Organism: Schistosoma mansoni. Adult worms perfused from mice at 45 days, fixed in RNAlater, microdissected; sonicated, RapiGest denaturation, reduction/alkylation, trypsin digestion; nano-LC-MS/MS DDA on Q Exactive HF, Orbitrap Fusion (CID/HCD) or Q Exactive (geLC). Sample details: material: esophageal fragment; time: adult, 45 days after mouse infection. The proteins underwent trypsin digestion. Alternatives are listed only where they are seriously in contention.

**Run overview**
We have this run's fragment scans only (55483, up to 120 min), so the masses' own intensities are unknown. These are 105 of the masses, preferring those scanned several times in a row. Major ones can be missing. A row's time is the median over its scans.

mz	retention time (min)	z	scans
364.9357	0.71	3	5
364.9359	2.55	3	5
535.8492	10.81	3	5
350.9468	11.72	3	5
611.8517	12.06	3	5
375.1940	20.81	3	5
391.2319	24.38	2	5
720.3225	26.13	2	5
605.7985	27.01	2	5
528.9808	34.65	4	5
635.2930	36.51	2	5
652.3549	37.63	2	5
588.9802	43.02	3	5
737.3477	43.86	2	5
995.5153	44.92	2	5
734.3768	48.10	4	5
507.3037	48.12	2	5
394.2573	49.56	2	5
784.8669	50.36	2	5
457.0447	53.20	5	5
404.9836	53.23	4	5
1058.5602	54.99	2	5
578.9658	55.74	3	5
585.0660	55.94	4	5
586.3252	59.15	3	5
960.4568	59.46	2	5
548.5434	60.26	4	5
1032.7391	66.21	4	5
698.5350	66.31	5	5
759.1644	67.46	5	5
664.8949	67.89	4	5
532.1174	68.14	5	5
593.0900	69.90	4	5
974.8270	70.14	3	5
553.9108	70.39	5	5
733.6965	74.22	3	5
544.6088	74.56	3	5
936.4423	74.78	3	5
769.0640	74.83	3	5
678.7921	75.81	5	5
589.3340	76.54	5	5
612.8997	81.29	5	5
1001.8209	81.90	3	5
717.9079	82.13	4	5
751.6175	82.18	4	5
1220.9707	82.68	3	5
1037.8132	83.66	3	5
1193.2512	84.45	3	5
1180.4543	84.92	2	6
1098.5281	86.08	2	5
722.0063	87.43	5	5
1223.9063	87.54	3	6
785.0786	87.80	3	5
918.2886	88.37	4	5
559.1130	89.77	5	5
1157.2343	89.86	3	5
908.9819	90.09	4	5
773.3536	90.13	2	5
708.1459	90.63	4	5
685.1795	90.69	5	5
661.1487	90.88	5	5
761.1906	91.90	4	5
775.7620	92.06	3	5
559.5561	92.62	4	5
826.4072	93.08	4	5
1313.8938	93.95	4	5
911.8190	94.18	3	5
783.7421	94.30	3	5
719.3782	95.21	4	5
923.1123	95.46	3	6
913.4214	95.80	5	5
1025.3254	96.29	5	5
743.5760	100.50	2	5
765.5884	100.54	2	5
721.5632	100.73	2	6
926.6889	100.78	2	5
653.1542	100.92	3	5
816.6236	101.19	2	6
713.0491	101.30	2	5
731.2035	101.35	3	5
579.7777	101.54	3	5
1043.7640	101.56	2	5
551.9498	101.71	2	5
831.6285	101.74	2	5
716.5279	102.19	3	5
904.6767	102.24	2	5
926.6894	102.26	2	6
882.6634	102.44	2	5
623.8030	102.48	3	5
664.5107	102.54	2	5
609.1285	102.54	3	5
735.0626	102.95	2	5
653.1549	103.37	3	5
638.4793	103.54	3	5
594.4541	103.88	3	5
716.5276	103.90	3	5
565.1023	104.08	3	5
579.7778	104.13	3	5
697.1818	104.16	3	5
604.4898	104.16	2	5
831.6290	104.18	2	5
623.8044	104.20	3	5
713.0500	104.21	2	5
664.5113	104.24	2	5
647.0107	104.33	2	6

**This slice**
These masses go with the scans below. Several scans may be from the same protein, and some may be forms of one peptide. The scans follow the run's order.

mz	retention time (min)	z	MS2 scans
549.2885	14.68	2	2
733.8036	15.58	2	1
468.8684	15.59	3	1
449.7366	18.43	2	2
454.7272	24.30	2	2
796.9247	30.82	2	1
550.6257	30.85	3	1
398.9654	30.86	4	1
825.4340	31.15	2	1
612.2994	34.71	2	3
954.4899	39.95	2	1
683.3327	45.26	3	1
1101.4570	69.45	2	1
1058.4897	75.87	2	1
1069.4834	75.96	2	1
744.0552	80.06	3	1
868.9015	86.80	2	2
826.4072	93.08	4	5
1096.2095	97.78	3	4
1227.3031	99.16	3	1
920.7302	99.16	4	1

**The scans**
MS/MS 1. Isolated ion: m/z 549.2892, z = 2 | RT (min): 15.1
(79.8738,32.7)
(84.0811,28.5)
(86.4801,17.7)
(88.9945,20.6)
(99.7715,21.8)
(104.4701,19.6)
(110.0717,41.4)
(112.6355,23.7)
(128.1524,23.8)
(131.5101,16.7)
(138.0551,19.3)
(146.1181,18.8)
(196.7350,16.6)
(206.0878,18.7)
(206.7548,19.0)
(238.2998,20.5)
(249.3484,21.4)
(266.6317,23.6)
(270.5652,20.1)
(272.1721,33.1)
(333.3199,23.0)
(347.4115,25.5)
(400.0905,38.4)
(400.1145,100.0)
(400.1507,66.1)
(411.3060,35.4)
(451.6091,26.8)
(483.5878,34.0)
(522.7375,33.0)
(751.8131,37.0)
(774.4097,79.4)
Assigned peaks: no assignments
Best match: not identified

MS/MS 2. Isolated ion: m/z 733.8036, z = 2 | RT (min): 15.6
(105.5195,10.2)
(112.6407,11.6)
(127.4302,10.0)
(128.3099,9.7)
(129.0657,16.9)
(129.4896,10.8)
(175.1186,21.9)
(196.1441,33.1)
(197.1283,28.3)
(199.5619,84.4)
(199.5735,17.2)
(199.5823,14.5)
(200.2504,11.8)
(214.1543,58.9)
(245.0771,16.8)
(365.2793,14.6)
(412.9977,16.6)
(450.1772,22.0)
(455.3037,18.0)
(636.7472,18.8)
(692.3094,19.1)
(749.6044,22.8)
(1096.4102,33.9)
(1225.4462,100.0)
Assigned peaks: 175.1186: y1 +R | 450.1772: y3 +C(+57.02)D | 692.3094: y5 +NK | 1096.4102: y8 +DEC(+57.02) | 1225.4462: y9 +E | 214.1543: a2 | 245.0771: int ED
Best match: QIEDEC(+57.02)NKC(+57.02)DR
Probability: 99%
Protein: IGFBP N-terminal domain-containing protein (A0A5K4EZV8)

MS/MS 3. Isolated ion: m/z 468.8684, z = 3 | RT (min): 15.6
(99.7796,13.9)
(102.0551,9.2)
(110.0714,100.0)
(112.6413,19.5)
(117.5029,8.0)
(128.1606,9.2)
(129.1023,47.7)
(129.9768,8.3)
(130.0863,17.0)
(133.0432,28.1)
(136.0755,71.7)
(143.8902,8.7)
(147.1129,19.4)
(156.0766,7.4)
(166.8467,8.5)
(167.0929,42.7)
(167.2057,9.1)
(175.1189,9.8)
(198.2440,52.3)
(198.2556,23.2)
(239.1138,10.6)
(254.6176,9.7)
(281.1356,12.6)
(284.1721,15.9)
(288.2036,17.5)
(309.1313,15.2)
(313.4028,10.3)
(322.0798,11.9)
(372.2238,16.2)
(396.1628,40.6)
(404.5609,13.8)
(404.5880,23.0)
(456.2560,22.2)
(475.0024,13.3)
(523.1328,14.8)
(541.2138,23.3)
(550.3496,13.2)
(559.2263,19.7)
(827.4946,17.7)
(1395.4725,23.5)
Assigned peaks: no assignments
Best match: no reliable match

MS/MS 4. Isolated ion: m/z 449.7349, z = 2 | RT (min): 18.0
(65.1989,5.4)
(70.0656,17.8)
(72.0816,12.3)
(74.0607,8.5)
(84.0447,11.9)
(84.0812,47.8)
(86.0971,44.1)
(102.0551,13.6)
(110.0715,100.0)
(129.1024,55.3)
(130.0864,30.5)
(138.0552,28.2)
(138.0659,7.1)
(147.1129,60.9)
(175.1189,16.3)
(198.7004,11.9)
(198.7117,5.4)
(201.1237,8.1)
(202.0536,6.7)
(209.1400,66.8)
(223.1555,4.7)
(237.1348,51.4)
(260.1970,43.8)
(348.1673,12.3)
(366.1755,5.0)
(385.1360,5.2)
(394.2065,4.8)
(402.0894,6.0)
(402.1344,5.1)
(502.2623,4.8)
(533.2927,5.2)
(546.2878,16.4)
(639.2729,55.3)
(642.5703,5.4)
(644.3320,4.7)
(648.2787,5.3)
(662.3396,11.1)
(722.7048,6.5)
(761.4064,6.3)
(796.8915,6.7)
Assigned peaks: 147.1129: y1 +K | 260.1970: y2 +L | 533.2927: y5 +ASD | 662.3396: y6 +E | 761.4064: y7 +V | 237.1348: b2 +HV | 366.1755: b3 +E | 639.2729: b6 +ASD | 129.1024: y1-H2O | 130.0864: y1-NH3 | 348.1673: b3-H2O | 209.1400: a2 | 72.0816: imm. V | 84.0447: imm. E-H2O | 84.0812: imm. K-NH3 | 86.0971: imm. L/I | 102.0551: imm. E | 110.0715: imm. H
Best match: HVEASDLK
Probability: 99%
Protein: RRM domain-containing protein (C1M0L0)

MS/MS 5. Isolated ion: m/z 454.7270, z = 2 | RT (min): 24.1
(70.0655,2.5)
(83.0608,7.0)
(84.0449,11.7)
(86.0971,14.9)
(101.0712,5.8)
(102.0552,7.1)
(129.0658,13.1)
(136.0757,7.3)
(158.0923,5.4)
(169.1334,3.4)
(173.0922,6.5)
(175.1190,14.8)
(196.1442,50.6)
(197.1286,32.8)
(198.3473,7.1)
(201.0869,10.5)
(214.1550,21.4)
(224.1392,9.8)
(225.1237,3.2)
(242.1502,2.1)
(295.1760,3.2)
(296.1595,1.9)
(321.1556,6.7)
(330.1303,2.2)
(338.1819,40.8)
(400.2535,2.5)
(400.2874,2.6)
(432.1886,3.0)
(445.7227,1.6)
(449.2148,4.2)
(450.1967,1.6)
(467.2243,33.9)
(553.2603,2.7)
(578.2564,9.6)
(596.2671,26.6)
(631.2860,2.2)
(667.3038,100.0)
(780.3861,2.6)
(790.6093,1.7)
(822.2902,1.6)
Assigned peaks: 175.1190: y1 +R | 338.1819: y2 +Y | 467.2243: y3 +E | 596.2671: y4 +E | 667.3038: y5 +A | 780.3861: y6 +I | 242.1502: b2 +QI | 158.0923: y1-NH3 | 321.1556: y2-NH3 | 449.2148: y3-H2O | 450.1967: y3-NH3 | 578.2564: y4-H2O | 224.1392: b2-H2O | 225.1237: b2-NH3 | 295.1760: b3-H2O | 296.1595: b3-NH3 | 553.2603: b5-H2O | 101.0712: a1 | 214.1550: a2 | 445.7227: precursor-H2O++ | 173.0922: int AE-CO | 201.0869: int AE | 330.1303: int AEE | 84.0449: imm. E-H2O | 86.0971: imm. L/I | 102.0552: imm. E | 136.0757: imm. Y
Best match: QIAEEYR
Probability: 99%
Protein: 14-3-3 protein homolog 1 (Q26540)

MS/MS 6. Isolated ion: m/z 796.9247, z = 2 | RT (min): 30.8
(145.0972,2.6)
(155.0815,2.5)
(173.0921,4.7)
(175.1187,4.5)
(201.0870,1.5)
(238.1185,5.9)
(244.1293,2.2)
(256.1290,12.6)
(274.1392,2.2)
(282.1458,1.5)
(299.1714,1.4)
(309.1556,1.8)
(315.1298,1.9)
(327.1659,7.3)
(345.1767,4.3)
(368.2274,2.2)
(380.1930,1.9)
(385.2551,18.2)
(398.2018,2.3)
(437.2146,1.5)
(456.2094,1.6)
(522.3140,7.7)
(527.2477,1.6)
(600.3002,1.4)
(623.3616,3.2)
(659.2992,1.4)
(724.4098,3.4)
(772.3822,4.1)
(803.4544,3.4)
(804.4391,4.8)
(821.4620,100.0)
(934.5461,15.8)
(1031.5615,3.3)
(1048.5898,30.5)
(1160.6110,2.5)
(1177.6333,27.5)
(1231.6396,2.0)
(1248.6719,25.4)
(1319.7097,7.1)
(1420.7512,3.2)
Assigned peaks: 175.1187: y1 +R | 385.2551: y3 +PI | 522.3140: y4 +H | 623.3616: y5 +T | 724.4098: y6 +T | 821.4620: y7 +P | 934.5461: y8 +L | 1048.5898: y9 +N | 1177.6333: y10 +E | 1248.6719: y11 +A | 1319.7097: y12 +A | 1420.7512: y13 +T | 173.0921: b2 +AT | 274.1392: b3 +T | 345.1767: b4 +A | 659.2992: b7 +AEN | 772.3822: b8 +L | 368.2274: y3-NH3 | 803.4544: y7-H2O | 804.4391: y7-NH3 | 1031.5615: y9-NH3 | 1160.6110: y10-NH3 | 1231.6396: y11-NH3 | 155.0815: b2-H2O | 256.1290: b3-H2O | 327.1659: b4-H2O | 398.2018: b5-H2O | 527.2477: b6-H2O | 145.0972: a2 | 201.0870: int AE | 244.1293: int TAA | 315.1298: int AEN | 437.2146: int PTTH
Best match: ATTAAENLPTTHPIR
Probability: 99%
Protein: 14-3-3 protein homolog 1 (Q26540)

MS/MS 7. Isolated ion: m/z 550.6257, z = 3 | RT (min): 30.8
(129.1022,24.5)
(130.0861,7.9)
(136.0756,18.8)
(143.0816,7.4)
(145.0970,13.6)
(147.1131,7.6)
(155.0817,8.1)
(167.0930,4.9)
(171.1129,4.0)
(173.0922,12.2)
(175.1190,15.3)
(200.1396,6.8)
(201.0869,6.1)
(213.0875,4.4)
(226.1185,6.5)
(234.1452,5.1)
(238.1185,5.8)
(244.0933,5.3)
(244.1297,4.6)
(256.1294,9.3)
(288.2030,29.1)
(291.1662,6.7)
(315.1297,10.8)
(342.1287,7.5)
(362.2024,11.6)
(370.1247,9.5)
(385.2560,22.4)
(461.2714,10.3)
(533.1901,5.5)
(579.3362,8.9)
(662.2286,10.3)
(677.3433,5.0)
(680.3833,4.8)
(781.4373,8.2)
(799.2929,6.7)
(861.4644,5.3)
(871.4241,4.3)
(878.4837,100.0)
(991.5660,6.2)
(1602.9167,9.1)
Against scan 6, this peptide measures about 57.02 Da heavier. Recurring here: that scan's b2, y1 and y3. Moved by the same mass: that scan's y4 to 579.3362, y5 to 680.3833, y6 to 781.4373, y7 to 878.4837, y8 to 991.5660.
Assigned peaks: 175.1190: y1 +R | 288.2030: y2 +I | 385.2560: y3 +P | 579.3362: y4 +H(+57.02) | 680.3833: y5 +T | 781.4373: y6 +T | 878.4837: y7 +P | 991.5660: y8 +L | 173.0922: b2 +AT | 861.4644: y7-NH3 | 155.0817: b2-H2O | 256.1294: b3-H2O | 145.0970: a2 | 143.0816: int AA | 201.0869: int AE | 226.1185: int TAA-H2O | 244.0933: int EN | 244.1297: int TAA | 315.1297: int AEN
Best match: ATTAAENLPTTH(+57.02)PIR
Probability: 90%
Protein: 14-3-3 protein homolog 1 (Q26540)

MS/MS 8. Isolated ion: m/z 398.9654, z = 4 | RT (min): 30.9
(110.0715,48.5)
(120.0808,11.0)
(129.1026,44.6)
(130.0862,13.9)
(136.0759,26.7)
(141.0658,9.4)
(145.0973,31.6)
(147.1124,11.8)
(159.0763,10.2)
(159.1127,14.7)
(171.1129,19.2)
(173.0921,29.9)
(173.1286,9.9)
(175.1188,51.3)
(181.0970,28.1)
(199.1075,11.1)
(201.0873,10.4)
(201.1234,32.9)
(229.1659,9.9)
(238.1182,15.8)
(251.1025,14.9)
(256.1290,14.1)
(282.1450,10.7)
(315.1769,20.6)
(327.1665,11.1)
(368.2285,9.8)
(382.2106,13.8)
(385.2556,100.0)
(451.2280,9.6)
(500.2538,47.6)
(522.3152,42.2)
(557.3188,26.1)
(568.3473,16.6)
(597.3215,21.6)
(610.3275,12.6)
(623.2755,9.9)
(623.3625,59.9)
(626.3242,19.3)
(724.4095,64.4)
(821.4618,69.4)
The same neutral mass as scan 6, at another charge and at about the same time. Shared peaks include scan 6's b2, y1, y3, y4, y5, y6 and y7.
Assigned peaks: 175.1188: y1 +R | 385.2556: y3 +PI | 522.3152: y4 +H | 623.3625: y5 +T | 724.4095: y6 +T | 821.4618: y7 +P | 173.0921: b2 +AT | 368.2285: y3-NH3 | 256.1290: b3-H2O | 327.1665: b4-H2O | 145.0973: a2 | 171.1129: int PT-CO | 181.0970: int PT-H2O | 199.1075: int PT | 201.0873: int AE | 110.0715: imm. H
Best match: ATTAAENLPTTHPIR
Probability: 99%
Protein: 14-3-3 protein homolog 1 (Q26540)

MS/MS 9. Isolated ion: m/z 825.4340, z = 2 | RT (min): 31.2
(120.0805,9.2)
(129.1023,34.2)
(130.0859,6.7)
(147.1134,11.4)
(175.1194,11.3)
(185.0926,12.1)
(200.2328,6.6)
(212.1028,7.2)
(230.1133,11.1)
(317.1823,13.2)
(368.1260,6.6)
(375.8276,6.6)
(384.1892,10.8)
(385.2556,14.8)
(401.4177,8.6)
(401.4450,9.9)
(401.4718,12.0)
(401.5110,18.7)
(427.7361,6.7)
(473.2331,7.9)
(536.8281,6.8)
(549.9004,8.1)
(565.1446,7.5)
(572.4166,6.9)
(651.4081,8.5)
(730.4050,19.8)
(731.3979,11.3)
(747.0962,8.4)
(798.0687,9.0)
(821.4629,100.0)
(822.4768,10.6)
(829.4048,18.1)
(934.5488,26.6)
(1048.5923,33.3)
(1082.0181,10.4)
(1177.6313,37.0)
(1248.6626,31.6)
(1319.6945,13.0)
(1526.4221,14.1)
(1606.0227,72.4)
Against scan 6, the neutral mass is about 57.02 Da heavier. Shared peaks include that scan's y1, y3, y7, y8, y9, y10, y11 and y12. Moved by the same mass: that scan's b2 to 230.1133, b8 to 829.4048.
Assigned peaks: 175.1194: y1 +R | 385.2556: y3 +PI | 821.4629: y7 | 934.5488: y8 +L | 1048.5923: y9 +N | 1177.6313: y10 +E | 1248.6626: y11 +A | 1319.6945: y12 +A | 230.1133: b2 +(+57.02)-AT | 473.2331: b5 +TAA | 829.4048: b8 +ENL | 212.1028: b2-H2O | 384.1892: b4-H2O
Best match: (+57.02)-ATTAAENLPTTHPIR
Probability: 65%
Next best: something else, probability 35%
Protein: 14-3-3 protein homolog 1 (Q26540), if the peptide is right

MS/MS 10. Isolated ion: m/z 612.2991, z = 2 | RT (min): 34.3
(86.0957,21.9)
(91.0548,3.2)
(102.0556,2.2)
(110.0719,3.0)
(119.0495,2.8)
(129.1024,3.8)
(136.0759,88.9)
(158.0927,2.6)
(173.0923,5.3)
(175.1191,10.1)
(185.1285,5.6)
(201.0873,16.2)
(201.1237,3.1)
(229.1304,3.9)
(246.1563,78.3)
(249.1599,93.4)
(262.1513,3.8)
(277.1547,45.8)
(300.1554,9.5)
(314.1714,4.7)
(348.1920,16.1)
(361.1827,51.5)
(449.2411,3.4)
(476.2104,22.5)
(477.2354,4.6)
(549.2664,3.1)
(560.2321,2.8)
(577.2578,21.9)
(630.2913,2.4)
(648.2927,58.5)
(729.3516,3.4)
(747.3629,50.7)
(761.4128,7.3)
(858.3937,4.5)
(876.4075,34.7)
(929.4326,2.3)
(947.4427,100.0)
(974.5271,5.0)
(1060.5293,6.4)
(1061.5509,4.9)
Assigned peaks: 175.1191: y1 +R | 246.1563: y2 +A | 361.1827: y3 +D | 476.2104: y4 +D | 577.2578: y5 +T | 648.2927: y6 +A | 747.3629: y7 +V | 876.4075: y8 +E | 947.4427: y9 +A | 1060.5293: y10 +L | 277.1547: b2 +YL | 348.1920: b3 +A | 477.2354: b4 +E | 158.0927: y1-NH3 | 229.1304: y2-NH3 | 560.2321: y5-NH3 | 729.3516: y7-H2O | 858.3937: y8-H2O | 929.4326: y9-H2O | 249.1599: a2 | 449.2411: a4 | 173.0923: int AT | 185.1285: int LA | 201.0873: int AE | 300.1554: int AEV | 314.1714: int LAE | 86.0957: imm. L/I | 102.0556: imm. E | 136.0759: imm. Y
Best match: YLAEVATDDAR
Probability: 99%
Protein: 14-3-3 protein homolog 1 (Q26540)

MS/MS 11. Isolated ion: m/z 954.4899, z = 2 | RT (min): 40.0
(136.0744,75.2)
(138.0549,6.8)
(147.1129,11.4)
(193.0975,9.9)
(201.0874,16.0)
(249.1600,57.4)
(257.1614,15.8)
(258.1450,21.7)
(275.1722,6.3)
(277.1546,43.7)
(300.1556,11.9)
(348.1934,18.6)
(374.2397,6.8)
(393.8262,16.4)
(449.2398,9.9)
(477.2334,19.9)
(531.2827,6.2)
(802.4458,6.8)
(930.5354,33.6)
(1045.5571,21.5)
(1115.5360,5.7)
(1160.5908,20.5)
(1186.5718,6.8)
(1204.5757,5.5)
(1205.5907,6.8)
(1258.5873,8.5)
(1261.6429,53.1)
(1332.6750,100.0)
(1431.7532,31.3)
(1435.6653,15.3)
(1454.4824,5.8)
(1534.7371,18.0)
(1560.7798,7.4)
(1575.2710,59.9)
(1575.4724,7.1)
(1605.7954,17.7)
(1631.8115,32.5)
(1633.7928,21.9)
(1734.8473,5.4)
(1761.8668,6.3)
Against scan 10, this peptide measures about 684.38 Da heavier. Shared peaks include scan 10's b2, b3 and b4. Shifted by that mass: scan 10's y2 to 930.5354 (y8 here), y3 to 1045.5571 (y9 here), y4 to 1160.5908 (y10 here), y5 to 1261.6429 (y11 here), y6 to 1332.6750 (y12 here).
Assigned peaks: 147.1129: y1 +K | 275.1722: y2 +Q | 374.2397: y3 +V | 930.5354: y8 | 1045.5571: y9 +D | 1160.5908: y10 +D | 1261.6429: y11 +T | 1332.6750: y12 +A | 1431.7532: y13 +V | 1560.7798: y14 +E | 1631.8115: y15 +A | 277.1546: b2 +YL | 348.1934: b3 +A | 477.2334: b4 +E | 1205.5907: b11 | 1435.6653: b13 +TE | 1534.7371: b14 +V | 1633.7928: b15 +V | 1761.8668: b16 +Q | 257.1614: y2-H2O | 258.1450: y2-NH3 | 249.1600: a2 | 449.2398: a4 | 201.0874: int AE | 300.1556: int AEV | 136.0744: imm. Y
Best match: YLAEVATDDARTEVVQK
Probability: 99%
Protein: 14-3-3 protein homolog 1 (Q26540)

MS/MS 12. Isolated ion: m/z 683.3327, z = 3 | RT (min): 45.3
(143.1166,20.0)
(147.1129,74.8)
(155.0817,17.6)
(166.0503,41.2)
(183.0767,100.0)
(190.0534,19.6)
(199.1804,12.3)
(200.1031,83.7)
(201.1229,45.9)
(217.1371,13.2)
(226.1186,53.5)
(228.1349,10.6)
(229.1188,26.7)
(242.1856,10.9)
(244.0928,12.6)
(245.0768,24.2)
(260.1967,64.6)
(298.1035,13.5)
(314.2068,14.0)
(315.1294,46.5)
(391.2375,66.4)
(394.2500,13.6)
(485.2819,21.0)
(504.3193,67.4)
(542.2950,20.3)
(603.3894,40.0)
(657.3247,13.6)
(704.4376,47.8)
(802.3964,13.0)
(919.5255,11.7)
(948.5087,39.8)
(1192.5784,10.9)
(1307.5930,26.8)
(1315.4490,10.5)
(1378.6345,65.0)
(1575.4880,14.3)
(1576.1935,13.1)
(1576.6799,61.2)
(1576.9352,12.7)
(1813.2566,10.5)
Assigned peaks: 147.1129: y1 +K | 260.1967: y2 +I | 391.2375: y3 +M | 504.3193: y4 +L | 603.3894: y5 +V | 704.4376: y6 +T | 948.5087: y8 +DE | 1192.5784: y10 +DE | 1307.5930: y11 +D | 1378.6345: y12 +A | 200.1031: b2 +AQ | 315.1294: b3 +D | 242.1856: y2-H2O | 183.0767: b2-NH3 | 298.1035: b3-NH3 | 201.1229: int TV | 228.1349: int LN | 229.1188: int DL | 244.0928: int QD | 245.0768: int DE | 314.2068: int TVL
Best match: AQDLNKADDEDETVLMIK
Probability: 99%
Protein: NFU1 iron-sulfur cluster scaffold homolog, mitochondrial (A0A3Q0KTK2)

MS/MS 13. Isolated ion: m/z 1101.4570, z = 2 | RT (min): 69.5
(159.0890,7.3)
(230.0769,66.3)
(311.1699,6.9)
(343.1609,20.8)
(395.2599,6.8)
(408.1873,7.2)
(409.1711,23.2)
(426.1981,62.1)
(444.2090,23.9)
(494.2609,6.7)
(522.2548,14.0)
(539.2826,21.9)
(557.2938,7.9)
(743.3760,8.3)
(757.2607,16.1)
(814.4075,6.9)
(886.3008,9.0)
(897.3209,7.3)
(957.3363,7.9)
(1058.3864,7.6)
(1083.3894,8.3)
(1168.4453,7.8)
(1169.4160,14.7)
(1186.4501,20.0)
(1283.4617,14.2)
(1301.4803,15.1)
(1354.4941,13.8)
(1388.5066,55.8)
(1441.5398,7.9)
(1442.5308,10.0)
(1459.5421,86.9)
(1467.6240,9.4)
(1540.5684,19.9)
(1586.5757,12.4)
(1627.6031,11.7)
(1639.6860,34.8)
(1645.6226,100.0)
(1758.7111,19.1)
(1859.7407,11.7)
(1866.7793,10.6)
Assigned peaks: 757.2607: y7 | 886.3008: y8 +E | 957.3363: y9 +A | 1058.3864: y10 +T | 1186.4501: y11 +Q | 1301.4803: y12 +D | 1388.5066: y13 +S | 1459.5421: y14 +A | 1645.6226: y15 +W | 1758.7111: y16 +L | 1859.7407: y17 +T | 230.0769: b2 +DN | 343.1609: b3 +L | 444.2090: b4 +T | 557.2938: b5 +L | 743.3760: b6 +W | 814.4075: b7 +A | 1639.6860: b15 | 1168.4453: y11-H2O | 1169.4160: y11-NH3 | 1283.4617: y12-H2O | 1441.5398: y14-H2O | 1442.5308: y14-NH3 | 1627.6031: y15-H2O | 426.1981: b4-H2O | 539.2826: b5-H2O | 159.0890: imm. W
Best match: DNLTLWASDQTAEGDVENDS with a sodium ion in place of a proton (+21.982 Da); the site is not settled
Probability: 90%
Protein: 14-3-3 protein homolog 1 (Q26540)

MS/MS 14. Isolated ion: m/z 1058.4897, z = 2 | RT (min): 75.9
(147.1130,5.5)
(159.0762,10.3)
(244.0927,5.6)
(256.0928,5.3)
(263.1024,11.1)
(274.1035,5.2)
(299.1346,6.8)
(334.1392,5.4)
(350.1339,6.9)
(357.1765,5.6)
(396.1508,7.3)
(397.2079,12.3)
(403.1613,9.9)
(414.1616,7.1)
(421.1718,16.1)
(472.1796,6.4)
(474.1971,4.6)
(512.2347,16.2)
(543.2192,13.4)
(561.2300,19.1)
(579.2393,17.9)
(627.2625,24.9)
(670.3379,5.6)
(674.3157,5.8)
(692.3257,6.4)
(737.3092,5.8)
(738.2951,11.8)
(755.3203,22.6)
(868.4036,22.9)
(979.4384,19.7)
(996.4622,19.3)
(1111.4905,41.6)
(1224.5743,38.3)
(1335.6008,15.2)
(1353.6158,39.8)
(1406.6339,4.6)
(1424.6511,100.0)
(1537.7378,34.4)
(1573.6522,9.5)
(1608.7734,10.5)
Assigned peaks: 147.1130: y1 +K | 397.2079: y3 +SY | 512.2347: y4 +D | 627.2625: y5 +D | 755.3203: y6 +Q | 868.4036: y7 +L | 996.4622: y8 +Q | 1111.4905: y9 +D | 1224.5743: y10 +L | 1353.6158: y11 +E | 1424.6511: y12 +A | 1537.7378: y13 +I | 1608.7734: y14 +A | 159.0762: b2 +SA | 421.1718: b4 +FD | 579.2393: b6 +SA | 692.3257: b7 +I | 737.3092: y6-H2O | 738.2951: y6-NH3 | 1335.6008: y11-H2O | 1406.6339: y12-H2O | 403.1613: b4-H2O | 561.2300: b6-H2O | 674.3157: b7-H2O | 244.0927: int DQ | 256.0928: int DSA-H2O | 263.1024: int FD | 274.1035: int DSA | 334.1392: int AFD | 350.1339: int FDS | 357.1765: int LDQ
Best match: SAFDSAIAELDQLQDDSYK
Probability: 95%
Protein: 14-3-3 protein homolog 1 (Q26540)

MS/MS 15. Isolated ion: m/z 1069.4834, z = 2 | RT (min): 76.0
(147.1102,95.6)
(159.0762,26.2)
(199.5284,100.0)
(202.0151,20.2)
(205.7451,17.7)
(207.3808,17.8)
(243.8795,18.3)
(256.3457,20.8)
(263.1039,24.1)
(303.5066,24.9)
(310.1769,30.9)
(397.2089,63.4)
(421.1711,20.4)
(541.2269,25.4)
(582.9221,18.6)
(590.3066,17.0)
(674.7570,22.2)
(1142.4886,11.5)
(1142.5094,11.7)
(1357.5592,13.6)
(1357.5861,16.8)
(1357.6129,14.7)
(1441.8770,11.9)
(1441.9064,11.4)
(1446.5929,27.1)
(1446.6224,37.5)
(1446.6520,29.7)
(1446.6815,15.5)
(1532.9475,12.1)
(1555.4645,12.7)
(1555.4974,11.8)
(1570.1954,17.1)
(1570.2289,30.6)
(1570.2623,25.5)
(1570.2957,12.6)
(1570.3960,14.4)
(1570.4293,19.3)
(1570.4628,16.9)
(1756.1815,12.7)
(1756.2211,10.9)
Assigned peaks: 147.1102: y1 +K | 310.1769: y2 +Y | 397.2089: y3 +S | 1446.6224: y12 | 159.0762: b2 +SA | 421.1711: b4 +FD | 1142.4886: b11 | 1357.5861: y11-H2O
Best match: SAFDSAIAELDQLQDDSYK plus a sodium ion in place of a proton (+21.982 Da), site not determined
Probability: 40%
Next best: something else, probability 60%
Protein: 14-3-3 protein homolog 1 (Q26540), if the peptide is right

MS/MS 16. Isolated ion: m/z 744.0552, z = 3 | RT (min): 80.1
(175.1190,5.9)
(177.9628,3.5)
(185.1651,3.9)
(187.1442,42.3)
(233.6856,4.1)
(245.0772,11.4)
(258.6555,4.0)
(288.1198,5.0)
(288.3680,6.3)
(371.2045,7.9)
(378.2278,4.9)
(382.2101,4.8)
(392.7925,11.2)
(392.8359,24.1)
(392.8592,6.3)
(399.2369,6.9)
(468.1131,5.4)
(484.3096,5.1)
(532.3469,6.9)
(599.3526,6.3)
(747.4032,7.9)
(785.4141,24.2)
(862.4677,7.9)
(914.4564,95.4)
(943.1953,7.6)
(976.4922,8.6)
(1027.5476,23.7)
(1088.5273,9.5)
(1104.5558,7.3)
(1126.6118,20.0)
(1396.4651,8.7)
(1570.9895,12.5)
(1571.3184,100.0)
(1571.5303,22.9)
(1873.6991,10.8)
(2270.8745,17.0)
Assigned peaks: no assignments
Best match: unknown

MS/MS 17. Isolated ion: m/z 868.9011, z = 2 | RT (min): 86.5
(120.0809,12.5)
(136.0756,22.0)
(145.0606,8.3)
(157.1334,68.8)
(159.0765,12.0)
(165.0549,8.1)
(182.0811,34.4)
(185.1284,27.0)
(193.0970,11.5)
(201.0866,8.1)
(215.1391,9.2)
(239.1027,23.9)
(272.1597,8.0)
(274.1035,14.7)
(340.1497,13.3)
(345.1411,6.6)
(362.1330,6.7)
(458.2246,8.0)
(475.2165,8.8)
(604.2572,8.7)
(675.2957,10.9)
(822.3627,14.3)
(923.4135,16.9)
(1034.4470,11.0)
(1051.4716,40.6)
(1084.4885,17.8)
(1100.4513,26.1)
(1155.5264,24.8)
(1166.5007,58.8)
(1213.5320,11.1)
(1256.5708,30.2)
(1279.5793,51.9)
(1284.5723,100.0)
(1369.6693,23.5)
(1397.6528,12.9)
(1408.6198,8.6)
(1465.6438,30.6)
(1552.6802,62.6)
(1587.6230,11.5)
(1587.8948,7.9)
Assigned peaks: no assignments
Best match: no peptide assigned

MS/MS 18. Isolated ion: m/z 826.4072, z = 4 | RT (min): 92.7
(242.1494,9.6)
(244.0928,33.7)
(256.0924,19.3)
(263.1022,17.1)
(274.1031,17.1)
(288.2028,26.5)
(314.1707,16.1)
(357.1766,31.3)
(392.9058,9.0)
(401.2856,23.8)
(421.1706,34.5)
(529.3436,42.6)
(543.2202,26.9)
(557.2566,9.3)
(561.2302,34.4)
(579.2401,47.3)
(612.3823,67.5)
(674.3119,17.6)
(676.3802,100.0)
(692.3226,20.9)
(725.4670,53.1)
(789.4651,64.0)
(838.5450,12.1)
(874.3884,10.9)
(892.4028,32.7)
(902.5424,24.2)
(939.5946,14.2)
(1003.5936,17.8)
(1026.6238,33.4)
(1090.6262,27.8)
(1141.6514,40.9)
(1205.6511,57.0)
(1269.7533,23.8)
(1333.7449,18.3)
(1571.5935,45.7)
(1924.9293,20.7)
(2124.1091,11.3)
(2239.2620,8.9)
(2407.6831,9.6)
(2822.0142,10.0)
Compared with scan 14, this peptide measures about 1186.63 Da heavier. Shared peaks include that scan's b4, b6 and b7. Moved by the same mass: scan 14's y1 to 1333.7449 (y11 here).
Assigned peaks: 288.2028: y2 +LR | 401.2856: y3 +L | 529.3436: y4 +Q | 676.3802: y5 +M(+15.99) | 789.4651: y6 +I | 902.5424: y7 +L | 1003.5936: y8 +T | 1090.6262: y9 +S | 1205.6511: y10 +D | 1333.7449: y11 +K | 421.1706: b4 | 579.2401: b6 +SA | 692.3226: b7 +I | 892.4028: b9 +AE | 612.3823: y5-CH4SO | 725.4670: y6-CH4SO | 838.5450: y7-CH4SO | 939.5946: y8-CH4SO | 1026.6238: y9-CH4SO | 1141.6514: y10-CH4SO | 1269.7533: y11-CH4SO | 1924.9293: y16-NH3 | 561.2302: b6-H2O | 674.3119: b7-H2O | 874.3884: b9-H2O | 242.1494: int QL | 244.0928: int DQ | 256.0924: int DSA-H2O | 263.1022: int FD | 274.1031: int DSA | 314.1707: int IAE | 357.1766: int LDQ
Best match: SAFDSAIAELDQLQDDSYKDSTLIM(+15.99)QLLR
Probability: 98%
Protein: 14-3-3 protein homolog 1 (Q26540)

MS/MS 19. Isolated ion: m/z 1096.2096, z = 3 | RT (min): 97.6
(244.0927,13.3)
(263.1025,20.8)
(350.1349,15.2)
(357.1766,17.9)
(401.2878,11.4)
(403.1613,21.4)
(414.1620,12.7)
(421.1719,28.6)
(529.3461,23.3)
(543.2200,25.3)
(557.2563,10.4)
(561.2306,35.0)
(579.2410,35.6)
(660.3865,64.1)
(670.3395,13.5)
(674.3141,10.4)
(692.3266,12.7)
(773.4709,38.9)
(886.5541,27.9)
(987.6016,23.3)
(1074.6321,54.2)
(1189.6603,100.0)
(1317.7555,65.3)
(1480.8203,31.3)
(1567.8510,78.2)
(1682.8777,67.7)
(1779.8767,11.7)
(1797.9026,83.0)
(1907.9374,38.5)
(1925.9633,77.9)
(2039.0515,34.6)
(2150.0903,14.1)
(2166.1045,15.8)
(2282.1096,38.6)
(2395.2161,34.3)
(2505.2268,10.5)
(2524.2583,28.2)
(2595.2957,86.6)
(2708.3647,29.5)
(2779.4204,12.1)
Against scan 18, this peptide measures about 15.99 Da lighter. Shared peaks include that scan's b4, b6, b7, y3 and y4. Shifted by that mass: scan 18's y5 to 660.3865, y6 to 773.4709, y7 to 886.5541, y8 to 987.6016, y9 to 1074.6321.
Assigned peaks: 401.2878: y3 +LLR | 529.3461: y4 +Q | 660.3865: y5 +M | 773.4709: y6 +I | 886.5541: y7 +L | 987.6016: y8 +T | 1074.6321: y9 +S | 1189.6603: y10 +D | 1317.7555: y11 +K | 1480.8203: y12 +Y | 1567.8510: y13 +S | 1682.8777: y14 +D | 1797.9026: y15 +D | 1925.9633: y16 +Q | 2039.0515: y17 +L | 2395.2161: y20 +LDQ | 2524.2583: y21 +E | 2595.2957: y22 +A | 2708.3647: y23 +I | 2779.4204: y24 +A | 421.1719: b4 | 579.2410: b6 +SA | 692.3266: b7 +I | 1907.9374: y16-H2O | 2150.0903: y18-NH3 | 403.1613: b4-H2O | 561.2306: b6-H2O | 674.3141: b7-H2O | 244.0927: int DQ | 263.1025: int FD | 350.1349: int FDS | 357.1766: int LDQ
Best match: SAFDSAIAELDQLQDDSYKDSTLIMQLLR
Probability: 99%
Protein: 14-3-3 protein homolog 1 (Q26540)

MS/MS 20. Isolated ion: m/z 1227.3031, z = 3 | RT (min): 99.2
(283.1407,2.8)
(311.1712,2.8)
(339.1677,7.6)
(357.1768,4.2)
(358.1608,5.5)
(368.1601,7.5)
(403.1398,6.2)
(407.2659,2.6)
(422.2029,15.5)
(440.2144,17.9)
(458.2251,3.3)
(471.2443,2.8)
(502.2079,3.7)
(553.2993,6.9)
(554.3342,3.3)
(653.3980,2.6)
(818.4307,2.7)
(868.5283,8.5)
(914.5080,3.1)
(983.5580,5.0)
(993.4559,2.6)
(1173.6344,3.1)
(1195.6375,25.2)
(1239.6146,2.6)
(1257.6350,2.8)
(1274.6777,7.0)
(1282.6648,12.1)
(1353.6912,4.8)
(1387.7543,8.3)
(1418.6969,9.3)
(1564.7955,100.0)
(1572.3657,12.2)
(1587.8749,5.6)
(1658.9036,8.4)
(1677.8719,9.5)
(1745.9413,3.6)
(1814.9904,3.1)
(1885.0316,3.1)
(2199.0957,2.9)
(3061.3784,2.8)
Assigned peaks: 407.2659: y3 +FLK | 554.3342: y4 +F | 653.3980: y5 +V | 868.5283: y7 +SK | 983.5580: y8 +D | 1195.6375: y10 +PD | 1282.6648: y11 +S | 1353.6912: y12 +A | 1564.7955: y14 +PN | 1677.8719: y15 +L | 357.1768: b3 +ELN | 458.2251: b4 +T | 339.1677: b3-H2O | 440.2144: b4-H2O | 553.2993: b5-H2O | 1239.6146: b11-NH3 | 283.1407: int PNA | 358.1608: int LED | 403.1398: int C(+57.02)NQ | 471.2443: int LLED | 502.2079: int C(+57.02)NQV
Best match: ELNTIC(+57.02)NQVLALLEDYLLPNASPDDSKVFFLK
Probability: 90%
Protein: 14-3-3 protein homolog 1 (Q26540)

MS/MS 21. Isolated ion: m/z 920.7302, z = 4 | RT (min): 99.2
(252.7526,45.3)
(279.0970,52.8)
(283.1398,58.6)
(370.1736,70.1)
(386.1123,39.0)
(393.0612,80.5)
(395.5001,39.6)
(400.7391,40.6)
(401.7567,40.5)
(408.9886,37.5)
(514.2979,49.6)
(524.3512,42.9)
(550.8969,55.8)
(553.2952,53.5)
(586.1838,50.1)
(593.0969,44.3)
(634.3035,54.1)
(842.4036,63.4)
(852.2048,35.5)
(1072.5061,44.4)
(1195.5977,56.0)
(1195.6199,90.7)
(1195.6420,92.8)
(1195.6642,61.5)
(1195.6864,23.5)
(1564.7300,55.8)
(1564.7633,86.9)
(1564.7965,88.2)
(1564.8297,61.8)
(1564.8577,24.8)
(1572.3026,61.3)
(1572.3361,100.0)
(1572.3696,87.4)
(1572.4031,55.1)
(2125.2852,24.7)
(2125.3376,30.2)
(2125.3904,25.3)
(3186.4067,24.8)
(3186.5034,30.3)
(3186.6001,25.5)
Assigned peaks: 1195.6420: y10 | 1564.7965: y14 | 1072.5061: b9 | 553.2952: b5-H2O
Best match: ELNTIC(+57.02)NQVLALLEDYLLPNASPDDSKVFFLK
Probability: 60%
Next best: something else, probability 40%
Protein: 14-3-3 protein homolog 1 (Q26540), if the peptide is right

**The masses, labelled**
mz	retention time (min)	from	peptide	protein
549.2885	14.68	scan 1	unknown	-
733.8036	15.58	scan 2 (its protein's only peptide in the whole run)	QIEDEC(+57.02)NKC(+57.02)DR	IGFBP N-terminal domain-containing protein (A0A5K4EZV8) (rests on one peptide)
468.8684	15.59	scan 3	unknown	-
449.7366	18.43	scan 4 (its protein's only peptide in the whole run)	HVEASDLK	RRM domain-containing protein (C1M0L0) (rests on one peptide)
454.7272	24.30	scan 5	QIAEEYR	14-3-3 protein homolog 1 (Q26540)
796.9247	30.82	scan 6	ATTAAENLPTTHPIR	14-3-3 protein homolog 1 (Q26540)
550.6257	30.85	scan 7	ATTAAENLPTTH(+57.02)PIR	14-3-3 protein homolog 1 (Q26540)
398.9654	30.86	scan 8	ATTAAENLPTTHPIR	14-3-3 protein homolog 1 (Q26540)
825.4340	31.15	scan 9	(+57.02)-ATTAAENLPTTHPIR (uncertain)	14-3-3 protein homolog 1 (Q26540), if the peptide is right
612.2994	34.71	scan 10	YLAEVATDDAR	14-3-3 protein homolog 1 (Q26540)
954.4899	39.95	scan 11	YLAEVATDDARTEVVQK	14-3-3 protein homolog 1 (Q26540)
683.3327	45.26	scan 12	AQDLNKADDEDETVLMIK	NFU1 iron-sulfur cluster scaffold homolog, mitochondrial (A0A3Q0KTK2)
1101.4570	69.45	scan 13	DNLTLWASDQTAEGDVENDS, carrying a sodium ion in place of a proton (+21.982 Da) at an undetermined site	14-3-3 protein homolog 1 (Q26540)
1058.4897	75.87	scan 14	SAFDSAIAELDQLQDDSYK	14-3-3 protein homolog 1 (Q26540)
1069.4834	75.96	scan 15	SAFDSAIAELDQLQDDSYK with a sodium ion in place of a proton (+21.982 Da) (unlocalised) (only a guess)	14-3-3 protein homolog 1 (Q26540), if the peptide is right
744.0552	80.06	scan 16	unknown	-
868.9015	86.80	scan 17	unknown	-
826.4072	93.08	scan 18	SAFDSAIAELDQLQDDSYKDSTLIM(+15.99)QLLR	14-3-3 protein homolog 1 (Q26540)
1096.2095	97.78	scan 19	SAFDSAIAELDQLQDDSYKDSTLIMQLLR	14-3-3 protein homolog 1 (Q26540)
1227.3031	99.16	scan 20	ELNTIC(+57.02)NQVLALLEDYLLPNASPDDSKVFFLK	14-3-3 protein homolog 1 (Q26540)
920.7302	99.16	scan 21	ELNTIC(+57.02)NQVLALLEDYLLPNASPDDSKVFFLK (uncertain)	14-3-3 protein homolog 1 (Q26540), if the peptide is right

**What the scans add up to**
- Scans 5, 6, 7, 8, 10, 11, 13, 14, 18, 19 and 20: 8 peptides of 14-3-3 protein homolog 1 (Q26540). These scans cover residues 88-94, 100-131, 139-155, 163-177 and 204-252 of its 252 residues. Scans 9, 15 and 21 may belong here too.